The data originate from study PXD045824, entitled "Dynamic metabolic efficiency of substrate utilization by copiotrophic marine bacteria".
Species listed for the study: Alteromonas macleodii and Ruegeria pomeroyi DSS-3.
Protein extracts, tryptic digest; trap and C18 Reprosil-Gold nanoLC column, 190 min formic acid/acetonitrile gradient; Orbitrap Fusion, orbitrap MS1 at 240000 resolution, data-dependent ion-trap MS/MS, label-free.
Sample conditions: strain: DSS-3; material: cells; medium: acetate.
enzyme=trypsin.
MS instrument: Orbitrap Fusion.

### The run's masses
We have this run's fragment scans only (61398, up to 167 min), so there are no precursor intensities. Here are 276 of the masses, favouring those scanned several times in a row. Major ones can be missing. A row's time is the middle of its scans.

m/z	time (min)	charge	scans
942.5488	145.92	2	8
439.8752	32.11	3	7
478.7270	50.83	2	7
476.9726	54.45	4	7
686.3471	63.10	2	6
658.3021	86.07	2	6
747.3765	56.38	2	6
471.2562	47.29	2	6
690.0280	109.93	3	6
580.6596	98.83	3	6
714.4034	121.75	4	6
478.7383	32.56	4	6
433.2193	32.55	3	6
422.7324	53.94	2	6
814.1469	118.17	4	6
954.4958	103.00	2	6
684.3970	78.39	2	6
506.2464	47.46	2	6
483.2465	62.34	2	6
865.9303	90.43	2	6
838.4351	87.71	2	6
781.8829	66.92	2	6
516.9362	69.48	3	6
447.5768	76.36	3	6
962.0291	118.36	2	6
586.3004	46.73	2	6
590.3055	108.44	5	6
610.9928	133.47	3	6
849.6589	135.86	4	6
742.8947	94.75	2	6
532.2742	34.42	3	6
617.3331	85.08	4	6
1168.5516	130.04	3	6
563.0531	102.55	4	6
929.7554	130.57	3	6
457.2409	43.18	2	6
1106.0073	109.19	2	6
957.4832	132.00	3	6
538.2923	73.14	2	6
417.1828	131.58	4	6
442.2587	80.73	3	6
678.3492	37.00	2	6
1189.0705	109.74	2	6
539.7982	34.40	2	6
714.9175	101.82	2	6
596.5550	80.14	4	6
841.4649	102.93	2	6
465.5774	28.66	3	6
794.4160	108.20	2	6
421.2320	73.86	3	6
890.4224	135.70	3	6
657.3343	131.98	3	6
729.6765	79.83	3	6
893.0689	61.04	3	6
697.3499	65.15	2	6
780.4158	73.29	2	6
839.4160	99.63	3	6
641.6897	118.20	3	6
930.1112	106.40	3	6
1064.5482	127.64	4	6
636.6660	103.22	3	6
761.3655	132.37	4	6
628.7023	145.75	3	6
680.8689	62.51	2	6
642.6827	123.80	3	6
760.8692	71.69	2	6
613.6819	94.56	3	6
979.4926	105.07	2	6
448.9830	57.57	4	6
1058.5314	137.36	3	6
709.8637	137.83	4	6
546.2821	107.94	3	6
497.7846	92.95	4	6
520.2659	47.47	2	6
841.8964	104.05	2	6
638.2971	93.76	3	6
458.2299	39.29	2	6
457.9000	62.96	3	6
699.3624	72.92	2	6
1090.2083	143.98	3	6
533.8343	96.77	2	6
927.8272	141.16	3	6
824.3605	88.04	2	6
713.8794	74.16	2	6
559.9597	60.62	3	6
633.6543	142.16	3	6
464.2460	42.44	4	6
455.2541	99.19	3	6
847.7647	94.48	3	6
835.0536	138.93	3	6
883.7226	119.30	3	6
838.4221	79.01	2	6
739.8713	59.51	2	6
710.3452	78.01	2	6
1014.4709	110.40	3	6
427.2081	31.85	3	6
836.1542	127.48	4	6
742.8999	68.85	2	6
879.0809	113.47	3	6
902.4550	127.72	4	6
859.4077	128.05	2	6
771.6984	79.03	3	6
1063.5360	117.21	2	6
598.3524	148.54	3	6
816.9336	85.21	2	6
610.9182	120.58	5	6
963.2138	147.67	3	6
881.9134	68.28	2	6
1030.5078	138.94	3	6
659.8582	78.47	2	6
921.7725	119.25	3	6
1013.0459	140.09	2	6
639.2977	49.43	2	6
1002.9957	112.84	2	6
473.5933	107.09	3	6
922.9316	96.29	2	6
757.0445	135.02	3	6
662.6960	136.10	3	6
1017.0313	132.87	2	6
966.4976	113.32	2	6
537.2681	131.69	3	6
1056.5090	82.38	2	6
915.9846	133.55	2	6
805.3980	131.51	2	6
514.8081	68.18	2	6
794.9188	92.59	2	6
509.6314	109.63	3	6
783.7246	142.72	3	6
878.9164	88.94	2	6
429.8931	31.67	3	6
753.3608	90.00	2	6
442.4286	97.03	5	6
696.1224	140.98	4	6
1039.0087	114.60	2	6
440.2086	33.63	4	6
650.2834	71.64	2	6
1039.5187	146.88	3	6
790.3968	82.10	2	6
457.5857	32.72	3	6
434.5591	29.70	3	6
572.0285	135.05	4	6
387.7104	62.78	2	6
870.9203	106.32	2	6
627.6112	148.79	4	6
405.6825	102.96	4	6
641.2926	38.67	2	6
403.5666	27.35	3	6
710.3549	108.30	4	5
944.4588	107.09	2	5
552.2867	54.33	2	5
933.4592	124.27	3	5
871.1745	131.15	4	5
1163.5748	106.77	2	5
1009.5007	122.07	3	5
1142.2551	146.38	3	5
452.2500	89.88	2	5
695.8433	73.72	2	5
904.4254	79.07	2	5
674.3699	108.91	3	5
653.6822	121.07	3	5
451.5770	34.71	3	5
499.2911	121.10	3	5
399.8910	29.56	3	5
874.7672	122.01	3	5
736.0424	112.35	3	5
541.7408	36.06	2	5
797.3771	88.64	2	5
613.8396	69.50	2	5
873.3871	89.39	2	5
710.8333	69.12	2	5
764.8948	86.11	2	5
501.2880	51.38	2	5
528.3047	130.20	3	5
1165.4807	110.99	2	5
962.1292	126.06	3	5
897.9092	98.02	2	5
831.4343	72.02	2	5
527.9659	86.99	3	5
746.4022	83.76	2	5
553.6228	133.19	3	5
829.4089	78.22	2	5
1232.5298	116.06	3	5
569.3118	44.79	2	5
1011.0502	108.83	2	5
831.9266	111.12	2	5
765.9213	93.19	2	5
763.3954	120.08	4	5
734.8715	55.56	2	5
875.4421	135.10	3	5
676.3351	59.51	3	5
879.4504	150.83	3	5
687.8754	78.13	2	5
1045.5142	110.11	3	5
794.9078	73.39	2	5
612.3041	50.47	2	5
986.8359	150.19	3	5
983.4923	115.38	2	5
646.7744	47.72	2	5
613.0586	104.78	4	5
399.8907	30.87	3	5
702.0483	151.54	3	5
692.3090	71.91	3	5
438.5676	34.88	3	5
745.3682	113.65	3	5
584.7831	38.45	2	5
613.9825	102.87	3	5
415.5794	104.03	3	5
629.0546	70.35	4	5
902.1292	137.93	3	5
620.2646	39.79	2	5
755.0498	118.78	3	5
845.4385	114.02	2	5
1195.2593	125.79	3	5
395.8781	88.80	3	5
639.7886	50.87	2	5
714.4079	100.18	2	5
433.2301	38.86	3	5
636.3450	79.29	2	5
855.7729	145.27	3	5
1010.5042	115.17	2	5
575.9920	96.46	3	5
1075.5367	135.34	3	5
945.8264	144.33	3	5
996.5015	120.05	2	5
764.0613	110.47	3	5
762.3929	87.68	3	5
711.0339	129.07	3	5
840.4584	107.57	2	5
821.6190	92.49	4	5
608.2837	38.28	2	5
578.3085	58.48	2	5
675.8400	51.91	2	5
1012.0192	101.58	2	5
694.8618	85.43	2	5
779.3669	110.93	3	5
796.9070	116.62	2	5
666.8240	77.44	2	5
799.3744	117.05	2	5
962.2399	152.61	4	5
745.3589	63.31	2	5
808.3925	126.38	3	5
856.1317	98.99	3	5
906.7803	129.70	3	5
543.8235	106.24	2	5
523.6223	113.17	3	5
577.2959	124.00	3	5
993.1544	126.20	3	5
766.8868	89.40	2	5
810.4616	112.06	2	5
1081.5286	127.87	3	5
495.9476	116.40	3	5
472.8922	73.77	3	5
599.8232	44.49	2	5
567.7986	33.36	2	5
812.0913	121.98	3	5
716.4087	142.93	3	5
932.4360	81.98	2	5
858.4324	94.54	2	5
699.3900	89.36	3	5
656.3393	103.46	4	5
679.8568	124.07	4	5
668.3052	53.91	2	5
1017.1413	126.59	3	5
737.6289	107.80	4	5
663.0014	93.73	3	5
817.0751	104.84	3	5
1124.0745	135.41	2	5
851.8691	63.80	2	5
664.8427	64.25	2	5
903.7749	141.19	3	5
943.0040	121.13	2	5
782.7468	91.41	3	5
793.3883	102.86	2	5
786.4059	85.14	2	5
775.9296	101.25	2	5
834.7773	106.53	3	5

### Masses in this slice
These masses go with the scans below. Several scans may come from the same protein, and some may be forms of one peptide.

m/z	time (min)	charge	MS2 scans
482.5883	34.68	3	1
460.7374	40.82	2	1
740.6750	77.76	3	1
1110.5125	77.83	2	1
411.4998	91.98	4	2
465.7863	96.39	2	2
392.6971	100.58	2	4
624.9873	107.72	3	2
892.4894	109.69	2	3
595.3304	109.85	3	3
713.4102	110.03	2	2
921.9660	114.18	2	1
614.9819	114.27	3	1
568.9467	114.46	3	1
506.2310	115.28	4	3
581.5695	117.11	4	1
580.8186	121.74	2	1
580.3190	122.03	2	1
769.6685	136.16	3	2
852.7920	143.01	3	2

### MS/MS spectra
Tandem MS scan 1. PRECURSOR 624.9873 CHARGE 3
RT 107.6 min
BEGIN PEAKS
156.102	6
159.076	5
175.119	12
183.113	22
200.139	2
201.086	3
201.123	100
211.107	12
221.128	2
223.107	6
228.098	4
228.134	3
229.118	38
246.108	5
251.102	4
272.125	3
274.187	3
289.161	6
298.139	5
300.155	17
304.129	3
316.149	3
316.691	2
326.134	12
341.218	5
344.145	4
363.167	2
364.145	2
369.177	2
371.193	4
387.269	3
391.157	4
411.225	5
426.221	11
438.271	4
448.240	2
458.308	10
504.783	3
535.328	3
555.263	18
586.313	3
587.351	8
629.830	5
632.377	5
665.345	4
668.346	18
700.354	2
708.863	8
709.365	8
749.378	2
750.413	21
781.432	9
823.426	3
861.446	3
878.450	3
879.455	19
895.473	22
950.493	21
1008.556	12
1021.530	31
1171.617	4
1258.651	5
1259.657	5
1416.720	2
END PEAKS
ID: EVDISASYLNLIEHNR (0.99)
Protein: Transcriptional regulator, putative (SPO1022, Q5LUN1)
Annotated peaks:
159.08 → SA internal
175.12 → y1
200.14 → LN-CO internal
201.12 → a2
211.11 → b2-H2O
223.11 → SY-CO internal
228.10 → SAS-H2O internal
228.13 → LN internal
229.12 → b2
246.11 → SAS internal
251.10 → SY internal
289.16 → y2
316.15 → a3
326.13 → b3-H2O
341.22 → LNL internal
344.15 → b3
426.22 → y3
448.24 → y7++
504.78 → y8++
555.26 → y4
586.31 → y9++
629.83 → y10++
665.35 → y11++
668.35 → y5
700.35 → y12-NH3++
708.86 → y12++
709.37 → y12++ 13C
781.43 → y6
878.45 → y7-NH3
895.47 → y7
1008.56 → y8
1171.62 → y9
1258.65 → y10
1259.66 → y10 13C
1416.72 → y12
Probable second peptide in the scan: DIAAEYEALVR (2+, m/z 625.32): y2 274.19, b3 300.16, b4 371.19, y3 387.27, y4 458.31, y5 587.35, y6 750.41, y7 879.46, y8 950.49, y9 1021.53

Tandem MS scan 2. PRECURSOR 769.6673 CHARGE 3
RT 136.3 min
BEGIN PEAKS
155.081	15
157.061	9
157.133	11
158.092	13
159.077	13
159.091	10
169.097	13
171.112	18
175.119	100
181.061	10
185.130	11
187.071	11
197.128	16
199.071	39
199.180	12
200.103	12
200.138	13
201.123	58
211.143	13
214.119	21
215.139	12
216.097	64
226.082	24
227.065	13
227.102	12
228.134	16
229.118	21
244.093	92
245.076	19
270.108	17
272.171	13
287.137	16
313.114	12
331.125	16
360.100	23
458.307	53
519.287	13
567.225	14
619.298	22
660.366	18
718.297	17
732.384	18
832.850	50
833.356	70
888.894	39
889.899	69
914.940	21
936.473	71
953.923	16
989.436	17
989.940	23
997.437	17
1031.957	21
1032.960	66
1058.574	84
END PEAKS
ID: none found

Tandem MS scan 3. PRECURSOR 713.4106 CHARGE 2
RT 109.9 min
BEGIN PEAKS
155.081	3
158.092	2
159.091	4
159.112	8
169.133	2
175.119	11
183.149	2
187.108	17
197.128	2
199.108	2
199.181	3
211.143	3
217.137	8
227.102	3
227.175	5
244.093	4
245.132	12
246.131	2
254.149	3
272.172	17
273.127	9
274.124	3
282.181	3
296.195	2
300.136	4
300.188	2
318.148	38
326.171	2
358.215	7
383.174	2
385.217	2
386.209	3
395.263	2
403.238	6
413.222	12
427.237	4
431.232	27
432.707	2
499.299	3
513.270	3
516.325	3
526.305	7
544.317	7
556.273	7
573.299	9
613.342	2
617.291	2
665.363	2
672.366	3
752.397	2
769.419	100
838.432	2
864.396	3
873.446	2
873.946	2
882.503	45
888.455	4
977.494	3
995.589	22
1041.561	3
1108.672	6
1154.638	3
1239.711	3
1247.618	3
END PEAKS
ID: SVMLILPVPATER (0.90)
Annotated peaks:
158.09 → y1-NH3
159.11 → a2
169.13 → PV-CO internal
175.12 → y1
183.15 → LP-CO internal
187.11 → b2
197.13 → PV internal
199.18 → LI-CO internal
211.14 → LP internal
217.14 → ML-CO internal
227.18 → LI internal
245.13 → ML internal
300.14 → b3-H2O
318.15 → b3
358.22 → MLI internal
385.22 → y7++
403.24 → a4
413.22 → b4-H2O
431.23 → b4
516.33 → a5
526.31 → b5-H2O
544.32 → b5
556.27 → y5-NH3
573.30 → y5
672.37 → y6
752.40 → y7-NH3
769.42 → y7
882.50 → y8
995.59 → y9
1108.67 → y10
1239.71 → y11

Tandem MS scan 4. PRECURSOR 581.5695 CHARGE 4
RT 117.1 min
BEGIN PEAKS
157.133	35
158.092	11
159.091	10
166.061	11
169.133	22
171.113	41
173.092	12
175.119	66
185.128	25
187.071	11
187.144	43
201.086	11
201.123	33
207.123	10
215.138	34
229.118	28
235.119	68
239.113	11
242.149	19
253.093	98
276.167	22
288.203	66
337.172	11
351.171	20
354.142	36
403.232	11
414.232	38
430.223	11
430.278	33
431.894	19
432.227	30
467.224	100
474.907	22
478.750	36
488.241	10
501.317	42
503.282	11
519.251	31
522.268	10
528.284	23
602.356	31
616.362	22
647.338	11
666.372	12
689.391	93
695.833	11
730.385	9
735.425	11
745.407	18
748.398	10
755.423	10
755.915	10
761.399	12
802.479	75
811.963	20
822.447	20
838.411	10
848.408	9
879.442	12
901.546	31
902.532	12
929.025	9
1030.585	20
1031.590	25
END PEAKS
ID: LTHDPHLAASLHEVLSTAAAIR (0.99)
Protein: Transcriptional regulator, putative (SPO1022, Q5LUN1)
Annotated peaks:
157.13 → LA-CO internal
158.09 → y1-NH3
173.09 → TA internal
175.12 → y1
185.13 → LA internal
187.14 → a2
201.12 → SL internal
207.12 → PH-CO internal
215.14 → b2
229.12 → EV internal
235.12 → PH internal
239.11 → TH internal
253.09 → HD internal
288.20 → y2
351.17 → b6++
354.14 → THD internal
430.28 → y4
431.89 → b12+++
432.23 → b12+++ 13C
467.22 → b4
474.91 → b13+++
478.75 → b9++
501.32 → y5
522.27 → b10++
602.36 → y6
647.34 → b12++
689.39 → y7
755.42 → y15++
761.40 → b14++
802.48 → y8
811.96 → y16++
901.55 → y9
929.03 → y18++
1030.59 → y10
1031.59 → y10 13C

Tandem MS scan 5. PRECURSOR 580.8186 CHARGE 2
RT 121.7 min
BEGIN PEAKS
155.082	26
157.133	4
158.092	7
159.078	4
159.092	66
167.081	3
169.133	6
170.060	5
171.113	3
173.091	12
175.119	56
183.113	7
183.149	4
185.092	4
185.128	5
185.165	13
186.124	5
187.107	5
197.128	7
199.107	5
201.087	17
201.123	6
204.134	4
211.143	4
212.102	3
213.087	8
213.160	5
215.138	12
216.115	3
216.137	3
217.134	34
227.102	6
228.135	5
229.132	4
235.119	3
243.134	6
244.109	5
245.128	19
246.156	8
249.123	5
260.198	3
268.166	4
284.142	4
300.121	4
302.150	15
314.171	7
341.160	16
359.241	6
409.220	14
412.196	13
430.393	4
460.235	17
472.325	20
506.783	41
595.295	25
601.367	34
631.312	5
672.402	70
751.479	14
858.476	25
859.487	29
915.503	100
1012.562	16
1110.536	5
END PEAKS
ID: FPGWAELLAR selected as M+1 (0.99)
Protein: Transcriptional regulator, putative (SPO1022, Q5LUN1)
Annotated peaks:
155.08 → PG internal
157.13 → LA-CO internal
158.09 → y1-NH3
159.09 → Imm-W
173.09 → AE-CO internal
175.12 → y1
185.13 → LA internal
201.09 → AE internal
215.14 → EL-CO internal
216.12 → GW-CO internal
217.13 → a2
229.13 → y2-NH3
243.13 → EL internal
244.11 → GW internal
245.13 → b2
246.16 → y2
284.14 → b3-H2O
302.15 → b3
314.17 → AEL internal
341.16 → PGW internal
359.24 → y3
412.20 → PGWA internal
472.33 → y4
506.78 → y9++
601.37 → y5
672.40 → y6
858.48 → y7
859.49 → y7 13C
915.50 → y8
1012.56 → y9

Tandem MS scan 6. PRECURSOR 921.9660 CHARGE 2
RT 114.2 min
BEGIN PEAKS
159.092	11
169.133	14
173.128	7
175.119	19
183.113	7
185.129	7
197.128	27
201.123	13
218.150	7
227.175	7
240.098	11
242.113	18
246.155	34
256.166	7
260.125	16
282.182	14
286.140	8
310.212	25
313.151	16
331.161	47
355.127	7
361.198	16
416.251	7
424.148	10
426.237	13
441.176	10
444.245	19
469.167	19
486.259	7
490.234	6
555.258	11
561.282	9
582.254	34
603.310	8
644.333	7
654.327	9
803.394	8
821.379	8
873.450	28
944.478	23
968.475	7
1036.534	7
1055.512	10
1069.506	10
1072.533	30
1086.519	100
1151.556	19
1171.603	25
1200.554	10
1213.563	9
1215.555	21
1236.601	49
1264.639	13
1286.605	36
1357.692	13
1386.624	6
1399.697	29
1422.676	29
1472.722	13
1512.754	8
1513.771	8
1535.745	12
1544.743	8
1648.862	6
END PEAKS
ID: STAAILAEPGELEAEWR (0.99)
Protein: Transcriptional regulator, putative (SPO1022, Q5LUN1)
Annotated peaks:
159.09 → Imm-W
175.12 → y1
242.11 → b3-H2O
256.17 → AAI internal
260.13 → b3
313.15 → b4-H2O
331.16 → b4
361.20 → y2
416.25 → a5
426.24 → b5-H2O
444.25 → b5
490.23 → y3
561.28 → y4
803.39 → y6
1069.51 → y9-NH3
1086.52 → y9
1215.56 → y10
1264.64 → b13-H2O
1286.61 → y11
1399.70 → y12
1512.75 → y13

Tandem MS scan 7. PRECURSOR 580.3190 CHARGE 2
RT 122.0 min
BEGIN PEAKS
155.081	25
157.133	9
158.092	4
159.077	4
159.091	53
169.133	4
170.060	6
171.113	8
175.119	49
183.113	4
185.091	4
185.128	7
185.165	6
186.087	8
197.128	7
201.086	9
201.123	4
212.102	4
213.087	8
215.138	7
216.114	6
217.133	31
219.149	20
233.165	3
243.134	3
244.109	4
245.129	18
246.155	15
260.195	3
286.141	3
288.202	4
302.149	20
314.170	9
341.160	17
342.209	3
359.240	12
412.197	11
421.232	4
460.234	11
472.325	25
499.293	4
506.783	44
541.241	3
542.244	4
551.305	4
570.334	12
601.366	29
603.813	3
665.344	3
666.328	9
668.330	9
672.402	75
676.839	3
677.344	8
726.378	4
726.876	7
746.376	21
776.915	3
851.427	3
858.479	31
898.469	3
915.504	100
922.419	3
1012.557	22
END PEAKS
ID: FPGWAELLAR (0.90)
Protein: Transcriptional regulator, putative (SPO1022, Q5LUN1)
Annotated peaks:
155.08 → PG internal
157.13 → LA-CO internal
158.09 → y1-NH3
159.09 → Imm-W
175.12 → y1
185.13 → LA internal
201.09 → AE internal
215.14 → EL-CO internal
216.11 → GW-CO internal
217.13 → a2
243.13 → EL internal
244.11 → GW internal
245.13 → b2
246.16 → y2
302.15 → b3
314.17 → AEL internal
341.16 → PGW internal
342.21 → y3-NH3
359.24 → y3
412.20 → PGWA internal
421.23 → y7-NH3++
472.33 → y4
506.78 → y9++
541.24 → PGWAE internal
601.37 → y5
672.40 → y6
858.48 → y7
898.47 → y8-NH3
915.50 → y8
1012.56 → y9

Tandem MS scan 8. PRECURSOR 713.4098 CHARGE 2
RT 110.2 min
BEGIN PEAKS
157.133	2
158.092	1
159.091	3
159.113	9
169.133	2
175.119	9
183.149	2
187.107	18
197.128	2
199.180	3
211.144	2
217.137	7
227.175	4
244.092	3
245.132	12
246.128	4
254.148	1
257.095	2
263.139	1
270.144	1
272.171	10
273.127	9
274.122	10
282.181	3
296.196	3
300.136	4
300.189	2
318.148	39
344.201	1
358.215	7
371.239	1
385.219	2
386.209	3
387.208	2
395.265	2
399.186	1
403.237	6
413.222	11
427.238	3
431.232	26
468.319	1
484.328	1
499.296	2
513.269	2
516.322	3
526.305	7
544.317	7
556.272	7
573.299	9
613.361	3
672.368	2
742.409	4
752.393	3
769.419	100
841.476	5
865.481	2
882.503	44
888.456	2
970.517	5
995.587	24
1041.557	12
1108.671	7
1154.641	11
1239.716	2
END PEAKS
The same precursor as scan 3 and at about the same time. Shared peaks include scan 3's y1, y5, y6, y7, y8, y9, y10 and y11.
ID: SVMLILPVPATER (0.85); or something else (0.15)
Annotated peaks:
158.09 → y1-NH3
159.11 → a2
169.13 → PV-CO internal
175.12 → y1
183.15 → LP-CO internal
187.11 → b2
197.13 → PV internal
199.18 → LI-CO internal
211.14 → LP internal
217.14 → ML-CO internal
227.18 → LI internal
245.13 → ML internal
270.14 → PAT internal
300.14 → b3-H2O
318.15 → b3
344.20 → VML internal
358.22 → MLI internal
399.19 → PATE internal
403.24 → a4
413.22 → b4-H2O
431.23 → b4
516.32 → a5
526.31 → b5-H2O
544.32 → b5
556.27 → y5-NH3
573.30 → y5
672.37 → y6
752.39 → y7-NH3
769.42 → y7
865.48 → y8-NH3
882.50 → y8
995.59 → y9
1108.67 → y10
1239.72 → y11
Probable second peptide in the scan: IC(+57.02)IAEVEEIVPR (2+, m/z 714.38): y2 272.17, b2 274.12, y3 371.24, b3 387.21, y6 742.41, y7 841.48, y8 970.52, y9 1041.56, y10 1154.64

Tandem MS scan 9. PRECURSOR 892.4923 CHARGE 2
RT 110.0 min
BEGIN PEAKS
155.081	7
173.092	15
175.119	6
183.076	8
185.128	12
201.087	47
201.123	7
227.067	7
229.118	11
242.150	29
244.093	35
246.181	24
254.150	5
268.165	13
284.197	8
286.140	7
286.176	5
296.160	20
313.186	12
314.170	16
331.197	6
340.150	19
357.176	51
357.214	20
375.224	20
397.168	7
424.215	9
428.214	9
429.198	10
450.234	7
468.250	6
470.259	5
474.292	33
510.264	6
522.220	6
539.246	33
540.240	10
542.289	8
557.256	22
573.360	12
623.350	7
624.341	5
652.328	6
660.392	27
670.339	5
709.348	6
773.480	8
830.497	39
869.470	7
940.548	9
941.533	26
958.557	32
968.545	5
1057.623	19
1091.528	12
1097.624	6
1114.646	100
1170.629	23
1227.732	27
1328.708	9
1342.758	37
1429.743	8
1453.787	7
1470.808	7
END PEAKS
ID: EALQDIGVQGLSVVEVK (0.99)
Protein: Nitrogen regulatory protein P-II (glnB-1, Q5LR38)
Annotated peaks:
173.09 → a2
183.08 → b2-H2O
185.13 → AL internal
201.09 → b2
201.12 → LS internal
229.12 → DI internal
242.15 → LQ internal
244.09 → QD internal
246.18 → y2
286.14 → DIG internal
286.18 → a3
296.16 → b3-H2O
313.19 → ALQ internal
314.17 → b3
357.18 → LQD internal
357.21 → y3-H2O
375.22 → y3
424.22 → b4-H2O
428.21 → ALQD internal
470.26 → LQDI internal
474.29 → y4
539.25 → b5-H2O
557.26 → b5
573.36 → y5
652.33 → b6-H2O
660.39 → y6
670.34 → b6
709.35 → b7-H2O
773.48 → y7
830.50 → y8
940.55 → y9-H2O
941.53 → y9-NH3
958.56 → y9
1057.62 → y10
1097.62 → y11-NH3
1114.65 → y11
1227.73 → y12
1342.76 → y13
1453.79 → y14-NH3
1470.81 → y14

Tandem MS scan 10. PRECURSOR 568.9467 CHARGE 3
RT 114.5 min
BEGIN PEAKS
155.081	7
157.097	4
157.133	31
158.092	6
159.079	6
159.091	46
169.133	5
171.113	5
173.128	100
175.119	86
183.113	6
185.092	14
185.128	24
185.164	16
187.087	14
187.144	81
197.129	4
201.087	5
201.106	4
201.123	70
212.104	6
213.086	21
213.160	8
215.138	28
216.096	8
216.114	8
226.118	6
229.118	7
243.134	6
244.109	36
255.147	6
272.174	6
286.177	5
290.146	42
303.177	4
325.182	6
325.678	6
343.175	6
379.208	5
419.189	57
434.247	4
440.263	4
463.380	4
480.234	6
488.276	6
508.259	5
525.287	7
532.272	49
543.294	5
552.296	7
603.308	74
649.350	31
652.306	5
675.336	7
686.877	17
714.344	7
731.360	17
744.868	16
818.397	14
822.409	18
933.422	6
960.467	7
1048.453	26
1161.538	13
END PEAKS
ID: SLVGWLDDSQAIEDR selected as M+1 (0.99)
Protein: Transcriptional regulator, putative (SPO1022, Q5LUN1)
Annotated peaks:
157.10 → VG internal
157.13 → AI-CO internal
158.09 → y1-NH3
159.09 → Imm-W
173.13 → a2
175.12 → y1
183.11 → b2-H2O
185.13 → AI internal
185.16 → LV-CO internal
201.12 → b2
213.16 → LV internal
215.14 → IE-CO internal
216.10 → SQ internal
216.11 → GW-CO internal
229.12 → LD internal
243.13 → IE internal
244.11 → GW internal
290.15 → y2
343.18 → VGW internal
419.19 → y3
525.29 → b5-H2O
532.27 → y4
543.29 → b5
603.31 → y5
714.34 → y6-NH3
731.36 → y6
818.40 → y7
933.42 → y8
1048.45 → y9
1161.54 → y10

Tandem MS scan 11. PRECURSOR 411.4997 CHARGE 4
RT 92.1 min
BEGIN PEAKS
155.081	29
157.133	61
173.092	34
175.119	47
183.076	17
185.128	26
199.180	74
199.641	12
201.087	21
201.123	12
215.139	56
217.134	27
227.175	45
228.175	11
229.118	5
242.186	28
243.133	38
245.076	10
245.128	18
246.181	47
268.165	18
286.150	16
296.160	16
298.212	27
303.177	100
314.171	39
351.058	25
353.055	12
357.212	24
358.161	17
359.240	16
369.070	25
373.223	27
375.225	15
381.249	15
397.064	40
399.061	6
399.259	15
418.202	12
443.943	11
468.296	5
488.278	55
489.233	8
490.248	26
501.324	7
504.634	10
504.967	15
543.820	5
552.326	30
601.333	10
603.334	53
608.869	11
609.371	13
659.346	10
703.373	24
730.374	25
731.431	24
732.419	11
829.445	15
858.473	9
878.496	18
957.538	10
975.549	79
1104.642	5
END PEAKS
ID: IEAIIKPFKLDEVK (0.99)
Protein: Nitrogen regulatory protein P-II (glnB-1, Q5LR38)
Annotated peaks:
215.14 → a2
243.13 → b2
246.18 → y2
296.16 → b3-H2O
298.21 → AII internal
314.17 → b3
357.21 → y3-H2O
358.16 → LDE internal
373.22 → KPF internal
375.23 → y3
443.94 → y11+++
488.28 → y8++
490.25 → y4
552.33 → y9++
601.33 → PFKLD internal
603.33 → y5
608.87 → y10++
609.37 → y10++ 13C
730.37 → PFKLDE internal
731.43 → y6
878.50 → y7
957.54 → y8-H2O
975.55 → y8

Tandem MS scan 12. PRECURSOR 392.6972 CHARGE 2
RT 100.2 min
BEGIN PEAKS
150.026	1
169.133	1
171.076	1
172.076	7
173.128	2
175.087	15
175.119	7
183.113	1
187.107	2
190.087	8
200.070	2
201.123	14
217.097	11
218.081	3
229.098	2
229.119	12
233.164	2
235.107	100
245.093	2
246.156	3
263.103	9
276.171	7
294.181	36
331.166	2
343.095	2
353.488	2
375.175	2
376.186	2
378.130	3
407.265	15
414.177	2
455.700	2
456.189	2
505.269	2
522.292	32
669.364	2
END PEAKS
ID: no reliable match

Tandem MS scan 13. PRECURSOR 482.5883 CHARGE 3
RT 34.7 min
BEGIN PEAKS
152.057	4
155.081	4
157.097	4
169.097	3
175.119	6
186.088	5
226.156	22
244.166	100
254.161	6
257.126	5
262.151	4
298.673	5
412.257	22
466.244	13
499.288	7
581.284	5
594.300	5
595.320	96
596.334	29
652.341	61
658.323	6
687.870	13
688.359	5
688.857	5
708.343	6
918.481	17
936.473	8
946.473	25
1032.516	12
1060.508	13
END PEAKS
ID: AANPRPDAGPSPAPK (0.99)
Protein: Membrane protein, putative (SPOA0349, Q5LKN2)
Annotated peaks:
155.08 → GP internal
169.10 → PA internal
186.09 → AN internal
226.16 → y2-H2O
244.17 → y2
254.16 → PR internal
257.13 → b3
298.67 → y6++
412.26 → y4
466.24 → PRPD internal
499.29 → y5
594.30 → PRPDAG internal
595.32 → y12++
596.33 → y6
652.34 → y13++
687.87 → y14++
918.48 → y10-H2O
936.47 → y10

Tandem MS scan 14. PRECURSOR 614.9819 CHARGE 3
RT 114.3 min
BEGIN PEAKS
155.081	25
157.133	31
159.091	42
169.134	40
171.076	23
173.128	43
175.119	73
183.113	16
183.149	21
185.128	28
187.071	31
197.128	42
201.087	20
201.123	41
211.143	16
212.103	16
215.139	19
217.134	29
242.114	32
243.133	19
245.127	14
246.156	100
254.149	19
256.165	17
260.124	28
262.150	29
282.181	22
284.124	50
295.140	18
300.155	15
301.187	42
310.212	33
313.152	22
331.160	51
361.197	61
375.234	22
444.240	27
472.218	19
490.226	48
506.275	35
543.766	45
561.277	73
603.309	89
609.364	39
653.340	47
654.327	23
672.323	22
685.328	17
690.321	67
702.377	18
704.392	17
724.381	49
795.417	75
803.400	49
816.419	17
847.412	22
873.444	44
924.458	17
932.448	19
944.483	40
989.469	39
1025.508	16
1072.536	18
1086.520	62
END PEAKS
The same neutral mass as scan 6, in a different charge state and at about the same time. The peaks in common include that scan's b3, b4, b5, y1, y2, y4, y6 and y9.
ID: STAAILAEPGELEAEWR (0.90); or VTVADWVQAGNVIEDAR (0.05)
The evidence is split between these peptides.
Protein: Transcriptional regulator, putative (SPO1022, Q5LUN1)
Annotated peaks under the best match:
159.09 → Imm-W
171.08 → b2-H2O
175.12 → y1
242.11 → b3-H2O
256.17 → AAI internal
260.12 → b3
284.12 → EPG internal
300.16 → GEL internal
313.15 → b4-H2O
331.16 → b4
361.20 → y2
444.24 → b5
543.77 → y9++
561.28 → y4
690.32 → y5
803.40 → y6
932.45 → y7
989.47 → y8
1086.52 → y9

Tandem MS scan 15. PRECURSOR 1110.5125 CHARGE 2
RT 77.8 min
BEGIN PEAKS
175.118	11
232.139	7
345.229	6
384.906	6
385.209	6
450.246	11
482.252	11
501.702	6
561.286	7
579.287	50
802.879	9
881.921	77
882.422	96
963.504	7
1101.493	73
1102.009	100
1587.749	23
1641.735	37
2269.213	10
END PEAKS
ID: EAAADASPTGAEADRIDEFAGR (0.90)
Protein: Transcriptional regulator, putative (SPO1022, Q5LUN1)
Annotated peaks:
175.12 → y1
232.14 → y2
450.25 → y4
579.29 → y5
802.88 → y15++
881.92 → y17++
882.42 → y17++ 13C
963.50 → y8
1101.49 → precursor-H2O++
1102.01 → precursor-NH3++
1587.75 → y15-NH3
1641.74 → b17

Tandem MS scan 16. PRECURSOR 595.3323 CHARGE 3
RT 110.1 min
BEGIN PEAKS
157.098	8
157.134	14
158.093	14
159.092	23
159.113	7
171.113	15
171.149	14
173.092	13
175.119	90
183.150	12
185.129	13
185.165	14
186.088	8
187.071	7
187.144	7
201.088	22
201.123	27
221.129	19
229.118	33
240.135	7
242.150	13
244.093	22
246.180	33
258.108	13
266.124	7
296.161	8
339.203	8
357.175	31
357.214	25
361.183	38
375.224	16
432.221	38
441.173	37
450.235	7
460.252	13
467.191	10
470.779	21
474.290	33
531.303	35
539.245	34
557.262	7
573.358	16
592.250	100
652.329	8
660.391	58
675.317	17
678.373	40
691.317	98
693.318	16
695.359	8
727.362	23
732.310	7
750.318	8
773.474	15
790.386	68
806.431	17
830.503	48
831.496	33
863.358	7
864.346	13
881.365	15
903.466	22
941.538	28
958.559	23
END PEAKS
The same neutral mass as scan 9, in a different charge state and at about the same time. Shared peaks include scan 9's y2, y3, y4, y5, y6, y7, y8 and y9.
ID: EALQDIGVQGLSVVEVK (0.99)
Protein: Nitrogen regulatory protein P-II (glnB-1, Q5LR38)
Annotated peaks:
173.09 → a2
201.09 → b2
246.18 → y2
296.16 → b3-H2O
357.18 → LQD internal
357.21 → y3-H2O
375.22 → y3
470.78 → y9-H2O++
474.29 → y4
539.25 → b5-H2O
557.26 → b5
573.36 → y5
652.33 → b6-H2O
660.39 → y6
727.36 → b7
773.47 → y7
830.50 → y8
941.54 → y9-NH3
958.56 → y9

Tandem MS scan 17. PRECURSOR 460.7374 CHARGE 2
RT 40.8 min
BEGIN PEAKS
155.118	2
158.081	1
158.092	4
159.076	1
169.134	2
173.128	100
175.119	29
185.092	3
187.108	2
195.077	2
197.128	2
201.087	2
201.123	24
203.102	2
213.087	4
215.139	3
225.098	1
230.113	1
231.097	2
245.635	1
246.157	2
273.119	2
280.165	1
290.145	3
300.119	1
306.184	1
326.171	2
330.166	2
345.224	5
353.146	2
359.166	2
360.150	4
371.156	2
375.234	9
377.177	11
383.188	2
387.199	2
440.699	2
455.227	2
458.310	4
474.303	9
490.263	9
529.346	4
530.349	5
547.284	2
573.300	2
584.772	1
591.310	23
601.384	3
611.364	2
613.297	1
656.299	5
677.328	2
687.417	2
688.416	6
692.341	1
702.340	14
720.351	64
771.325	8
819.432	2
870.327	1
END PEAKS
ID: TVETLSDR (0.99)
Protein: Transcriptional regulator, putative (SPO1022, Q5LUN1)
Annotated peaks:
158.09 → y1-NH3
173.13 → a2
175.12 → y1
197.13 → TL-H2O internal
201.12 → b2
203.10 → ET-CO internal
213.09 → ET-H2O internal
215.14 → TL internal
231.10 → ET internal
245.64 → y4++
273.12 → y2-NH3
290.15 → y2
330.17 → b3
359.17 → y3-H2O
360.15 → y3-NH3
377.18 → y3
490.26 → y4
573.30 → y5-H2O
591.31 → y5
702.34 → y6-H2O
720.35 → y6

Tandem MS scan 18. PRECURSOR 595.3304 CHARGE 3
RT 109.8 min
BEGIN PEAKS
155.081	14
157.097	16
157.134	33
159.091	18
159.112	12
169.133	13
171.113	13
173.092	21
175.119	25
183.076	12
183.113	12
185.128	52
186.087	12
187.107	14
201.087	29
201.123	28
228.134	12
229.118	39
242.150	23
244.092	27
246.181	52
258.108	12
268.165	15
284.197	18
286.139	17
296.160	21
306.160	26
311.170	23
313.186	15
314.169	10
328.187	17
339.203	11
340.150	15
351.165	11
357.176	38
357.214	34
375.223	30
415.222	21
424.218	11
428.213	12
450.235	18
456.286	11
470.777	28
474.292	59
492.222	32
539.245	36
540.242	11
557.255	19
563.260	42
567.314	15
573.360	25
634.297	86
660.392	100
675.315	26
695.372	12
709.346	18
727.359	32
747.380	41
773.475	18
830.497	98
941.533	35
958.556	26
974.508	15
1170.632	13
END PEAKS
The same neutral mass as scan 9, at another charge and at about the same time. Recurring here: that scan's y2, y3, y4, y5, y6, y7, y8 and y9.
ID: EALQDIGVQGLSVVEVK (0.99)
Protein: Nitrogen regulatory protein P-II (glnB-1, Q5LR38)
Annotated peaks:
157.10 → GV internal
159.11 → SV-CO internal
171.11 → IG internal
173.09 → a2
183.08 → b2-H2O
183.11 → LS-H2O internal
186.09 → QG internal
187.11 → SV internal
201.09 → b2
201.12 → LS internal
228.13 → VQ internal
229.12 → DI internal
242.15 → LQ internal
244.09 → QD internal
246.18 → y2
286.14 → DIG internal
296.16 → b3-H2O
313.19 → ALQ internal
314.17 → b3
328.19 → VVE internal
357.18 → LQD internal
357.21 → y3-H2O
375.22 → y3
424.22 → b4-H2O
428.21 → ALQD internal
456.29 → y4-H2O
470.78 → y9-H2O++
474.29 → y4
539.25 → b5-H2O
557.26 → b5
573.36 → y5
660.39 → y6
709.35 → b7-H2O
727.36 → b7
773.48 → y7
830.50 → y8
941.53 → y9-NH3
958.56 → y9
Probable second peptide in the scan: ALVATGTPVNLLAAGEMR (3+, m/z 595.33): y1 175.12, b2 185.13, b3 284.20, y2 306.16, y4 492.22, y5 563.26, y6 634.30, y7 747.38, y9 974.51, y11 1170.63

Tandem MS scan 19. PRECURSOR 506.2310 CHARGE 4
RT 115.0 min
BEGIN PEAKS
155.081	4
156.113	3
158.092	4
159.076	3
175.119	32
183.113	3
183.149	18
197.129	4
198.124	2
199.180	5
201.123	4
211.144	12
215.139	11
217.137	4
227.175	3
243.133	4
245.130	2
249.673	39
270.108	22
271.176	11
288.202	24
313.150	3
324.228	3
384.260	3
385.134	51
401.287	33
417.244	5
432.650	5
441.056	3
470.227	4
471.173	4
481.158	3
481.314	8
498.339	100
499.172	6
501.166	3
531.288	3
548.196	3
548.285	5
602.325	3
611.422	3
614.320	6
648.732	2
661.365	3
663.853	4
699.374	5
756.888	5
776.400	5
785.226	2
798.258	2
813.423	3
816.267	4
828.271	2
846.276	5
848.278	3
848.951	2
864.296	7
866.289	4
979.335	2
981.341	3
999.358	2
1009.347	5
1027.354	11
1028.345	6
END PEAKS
ID: unknown

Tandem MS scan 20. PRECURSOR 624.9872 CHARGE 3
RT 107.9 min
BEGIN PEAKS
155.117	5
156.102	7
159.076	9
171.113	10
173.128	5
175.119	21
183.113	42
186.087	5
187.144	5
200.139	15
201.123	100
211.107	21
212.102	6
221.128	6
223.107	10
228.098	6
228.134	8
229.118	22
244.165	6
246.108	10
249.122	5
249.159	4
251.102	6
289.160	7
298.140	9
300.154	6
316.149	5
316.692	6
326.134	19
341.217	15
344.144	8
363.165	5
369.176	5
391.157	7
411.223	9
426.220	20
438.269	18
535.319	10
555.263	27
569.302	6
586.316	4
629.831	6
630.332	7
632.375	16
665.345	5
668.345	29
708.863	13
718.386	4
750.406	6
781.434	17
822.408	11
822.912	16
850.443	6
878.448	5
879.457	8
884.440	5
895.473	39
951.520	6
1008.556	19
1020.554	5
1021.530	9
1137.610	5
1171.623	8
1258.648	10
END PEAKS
Same precursor as scan 1 and at about the same time. Recurring here: that scan's y7, y8, y9, y9++, y10, y10++, y11++ and y12++.
ID: EVDISASYLNLIEHNR (0.99)
Protein: Transcriptional regulator, putative (SPO1022, Q5LUN1)
Annotated peaks:
159.08 → SA internal
175.12 → y1
200.14 → LN-CO internal
201.12 → a2
211.11 → b2-H2O
223.11 → SY-CO internal
228.10 → SAS-H2O internal
228.13 → LN internal
229.12 → b2
246.11 → SAS internal
251.10 → SY internal
289.16 → y2
316.15 → a3
326.13 → b3-H2O
341.22 → LNL internal
344.14 → b3
426.22 → y3
555.26 → y4
586.32 → y9++
629.83 → y10++
630.33 → y10++ 13C
665.35 → y11++
668.35 → y5
708.86 → y12++
781.43 → y6
822.91 → y14++
878.45 → y7-NH3
895.47 → y7
1008.56 → y8
1171.62 → y9
1258.65 → y10

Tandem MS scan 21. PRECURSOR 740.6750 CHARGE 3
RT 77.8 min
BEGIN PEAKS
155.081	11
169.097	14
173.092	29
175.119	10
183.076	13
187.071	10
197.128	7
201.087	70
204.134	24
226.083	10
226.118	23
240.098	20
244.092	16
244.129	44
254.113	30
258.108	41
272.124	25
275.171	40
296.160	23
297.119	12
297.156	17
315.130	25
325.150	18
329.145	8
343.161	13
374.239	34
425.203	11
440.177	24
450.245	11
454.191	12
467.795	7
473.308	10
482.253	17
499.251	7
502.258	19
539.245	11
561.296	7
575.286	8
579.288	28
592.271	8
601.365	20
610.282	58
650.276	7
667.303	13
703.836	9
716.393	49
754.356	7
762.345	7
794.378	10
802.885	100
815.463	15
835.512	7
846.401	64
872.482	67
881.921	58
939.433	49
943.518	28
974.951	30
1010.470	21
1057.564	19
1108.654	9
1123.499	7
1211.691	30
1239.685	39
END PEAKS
The same neutral mass as scan 15, at another charge and at about the same time. Recurring here: that scan's y1, y4, y5, y15++ and y17++.
ID: EAAADASPTGAEADRIDEFAGR (0.99)
Protein: Transcriptional regulator, putative (SPO1022, Q5LUN1)
Annotated peaks:
173.09 → a2
175.12 → y1
183.08 → b2-H2O
187.07 → AD internal
201.09 → b2
244.13 → a3
254.11 → b3-H2O
258.11 → AAD internal
272.12 → b3
325.15 → b4-H2O
329.15 → AAAD internal
343.16 → b4
440.18 → b5-H2O
450.25 → y4
482.25 → y8++
575.29 → y10++
579.29 → y5
703.84 → y13++
754.36 → y14++
794.38 → y15-NH3++
802.89 → y15++
846.40 → y16++
881.92 → y17++
939.43 → y18++
974.95 → y19++
1010.47 → y20++

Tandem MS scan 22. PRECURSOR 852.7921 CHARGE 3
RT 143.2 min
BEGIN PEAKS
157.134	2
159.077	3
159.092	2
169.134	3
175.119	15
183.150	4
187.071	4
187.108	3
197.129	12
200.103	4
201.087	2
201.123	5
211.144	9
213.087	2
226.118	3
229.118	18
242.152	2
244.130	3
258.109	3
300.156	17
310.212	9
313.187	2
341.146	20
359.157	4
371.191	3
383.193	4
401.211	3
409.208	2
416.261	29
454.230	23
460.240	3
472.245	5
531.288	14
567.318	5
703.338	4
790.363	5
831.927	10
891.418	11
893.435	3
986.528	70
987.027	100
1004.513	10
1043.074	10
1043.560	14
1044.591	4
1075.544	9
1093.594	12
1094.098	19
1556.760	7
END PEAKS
ID: AEGITLREAC(+57.02)LKQGLDAALVDSLL (0.60); or something else (0.40)
Protein: Aspartate ammonia-lyase (aspA, Q5LQ33), if the peptide is right
Annotated peaks:
201.09 → b2
258.11 → b3
300.16 → EGI internal
371.19 → b4
454.23 → b5-H2O
472.25 → b5
567.32 → b6-H2O
986.53 → y18++
987.03 → y18++ 13C
1043.07 → y19++
1093.59 → y20++
1094.10 → y20++ 13C

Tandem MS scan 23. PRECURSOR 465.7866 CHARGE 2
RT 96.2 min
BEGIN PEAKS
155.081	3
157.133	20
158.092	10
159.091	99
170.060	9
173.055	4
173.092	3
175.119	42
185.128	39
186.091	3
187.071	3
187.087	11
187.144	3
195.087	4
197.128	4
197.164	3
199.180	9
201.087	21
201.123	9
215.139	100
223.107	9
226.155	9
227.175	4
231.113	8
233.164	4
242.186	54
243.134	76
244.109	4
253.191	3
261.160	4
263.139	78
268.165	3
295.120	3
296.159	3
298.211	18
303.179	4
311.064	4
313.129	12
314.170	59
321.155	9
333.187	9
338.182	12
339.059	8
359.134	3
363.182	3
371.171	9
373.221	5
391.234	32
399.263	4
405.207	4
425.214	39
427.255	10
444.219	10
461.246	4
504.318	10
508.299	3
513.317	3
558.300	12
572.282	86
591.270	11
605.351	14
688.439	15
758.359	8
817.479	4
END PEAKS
Against scan 11, the neutral mass is about 712.41 Da lighter. The peaks in common include that scan's b2 and b3. Shifted by that mass: scan 11's y8 to 263.14 (y2 here).
ID: IEAIIKPF (0.99)
Protein: Nitrogen regulatory protein P-II (glnB-1, Q5LR38)
Annotated peaks:
215.14 → a2
243.13 → b2
263.14 → y2
296.16 → b3-H2O
298.21 → AII internal
314.17 → b3
373.22 → y3-H2O
391.23 → y3
427.26 → b4
504.32 → y4
688.44 → y6
817.48 → y7

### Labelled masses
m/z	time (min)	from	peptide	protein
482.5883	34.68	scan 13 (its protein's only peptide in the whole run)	AANPRPDAGPSPAPK	Membrane protein, putative (Q5LKN2) (rests on one peptide)
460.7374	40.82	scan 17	TVETLSDR	Transcriptional regulator, putative (Q5LUN1)
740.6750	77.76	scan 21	EAAADASPTGAEADRIDEFAGR	Transcriptional regulator, putative (Q5LUN1)
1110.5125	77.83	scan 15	EAAADASPTGAEADRIDEFAGR	Transcriptional regulator, putative (Q5LUN1)
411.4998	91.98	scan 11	IEAIIKPFKLDEVK	glnB-1
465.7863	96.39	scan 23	IEAIIKPF	glnB-1
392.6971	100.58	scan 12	unassigned	-
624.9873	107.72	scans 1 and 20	EVDISASYLNLIEHNR	Transcriptional regulator, putative (Q5LUN1)
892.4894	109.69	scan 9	EALQDIGVQGLSVVEVK	glnB-1
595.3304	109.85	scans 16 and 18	EALQDIGVQGLSVVEVK	glnB-1
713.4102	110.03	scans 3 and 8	SVMLILPVPATER	-
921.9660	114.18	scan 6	STAAILAEPGELEAEWR	Transcriptional regulator, putative (Q5LUN1)
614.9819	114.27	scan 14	STAAILAEPGELEAEWR	Transcriptional regulator, putative (Q5LUN1)
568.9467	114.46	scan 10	SLVGWLDDSQAIEDR selected as M+1	Transcriptional regulator, putative (Q5LUN1)
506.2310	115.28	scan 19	unassigned	-
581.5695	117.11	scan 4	LTHDPHLAASLHEVLSTAAAIR	Transcriptional regulator, putative (Q5LUN1)
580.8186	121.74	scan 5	FPGWAELLAR selected as M+1	Transcriptional regulator, putative (Q5LUN1)
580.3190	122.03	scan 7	FPGWAELLAR	Transcriptional regulator, putative (Q5LUN1)
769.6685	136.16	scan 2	unassigned	-
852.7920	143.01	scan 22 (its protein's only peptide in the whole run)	AEGITLREAC(+57.02)LKQGLDAALVDSLL (uncertain)	aspA, if the peptide is right (rests on one peptide)

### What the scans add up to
- Scans 1, 4, 5, 6, 7, 10, 14, 15, 17, 20 and 21: 7 peptides of Transcriptional regulator, putative (SPO1022, Q5LUN1). These scans cover residues 28-43, 79-110, 121-167 and 187-201 of its 432 residues.
- Scans 9, 11, 16, 18 and 23: 3 peptides of Nitrogen regulatory protein P-II (glnB-1, Q5LR38). These scans cover residues 4-34 of its 112 residues.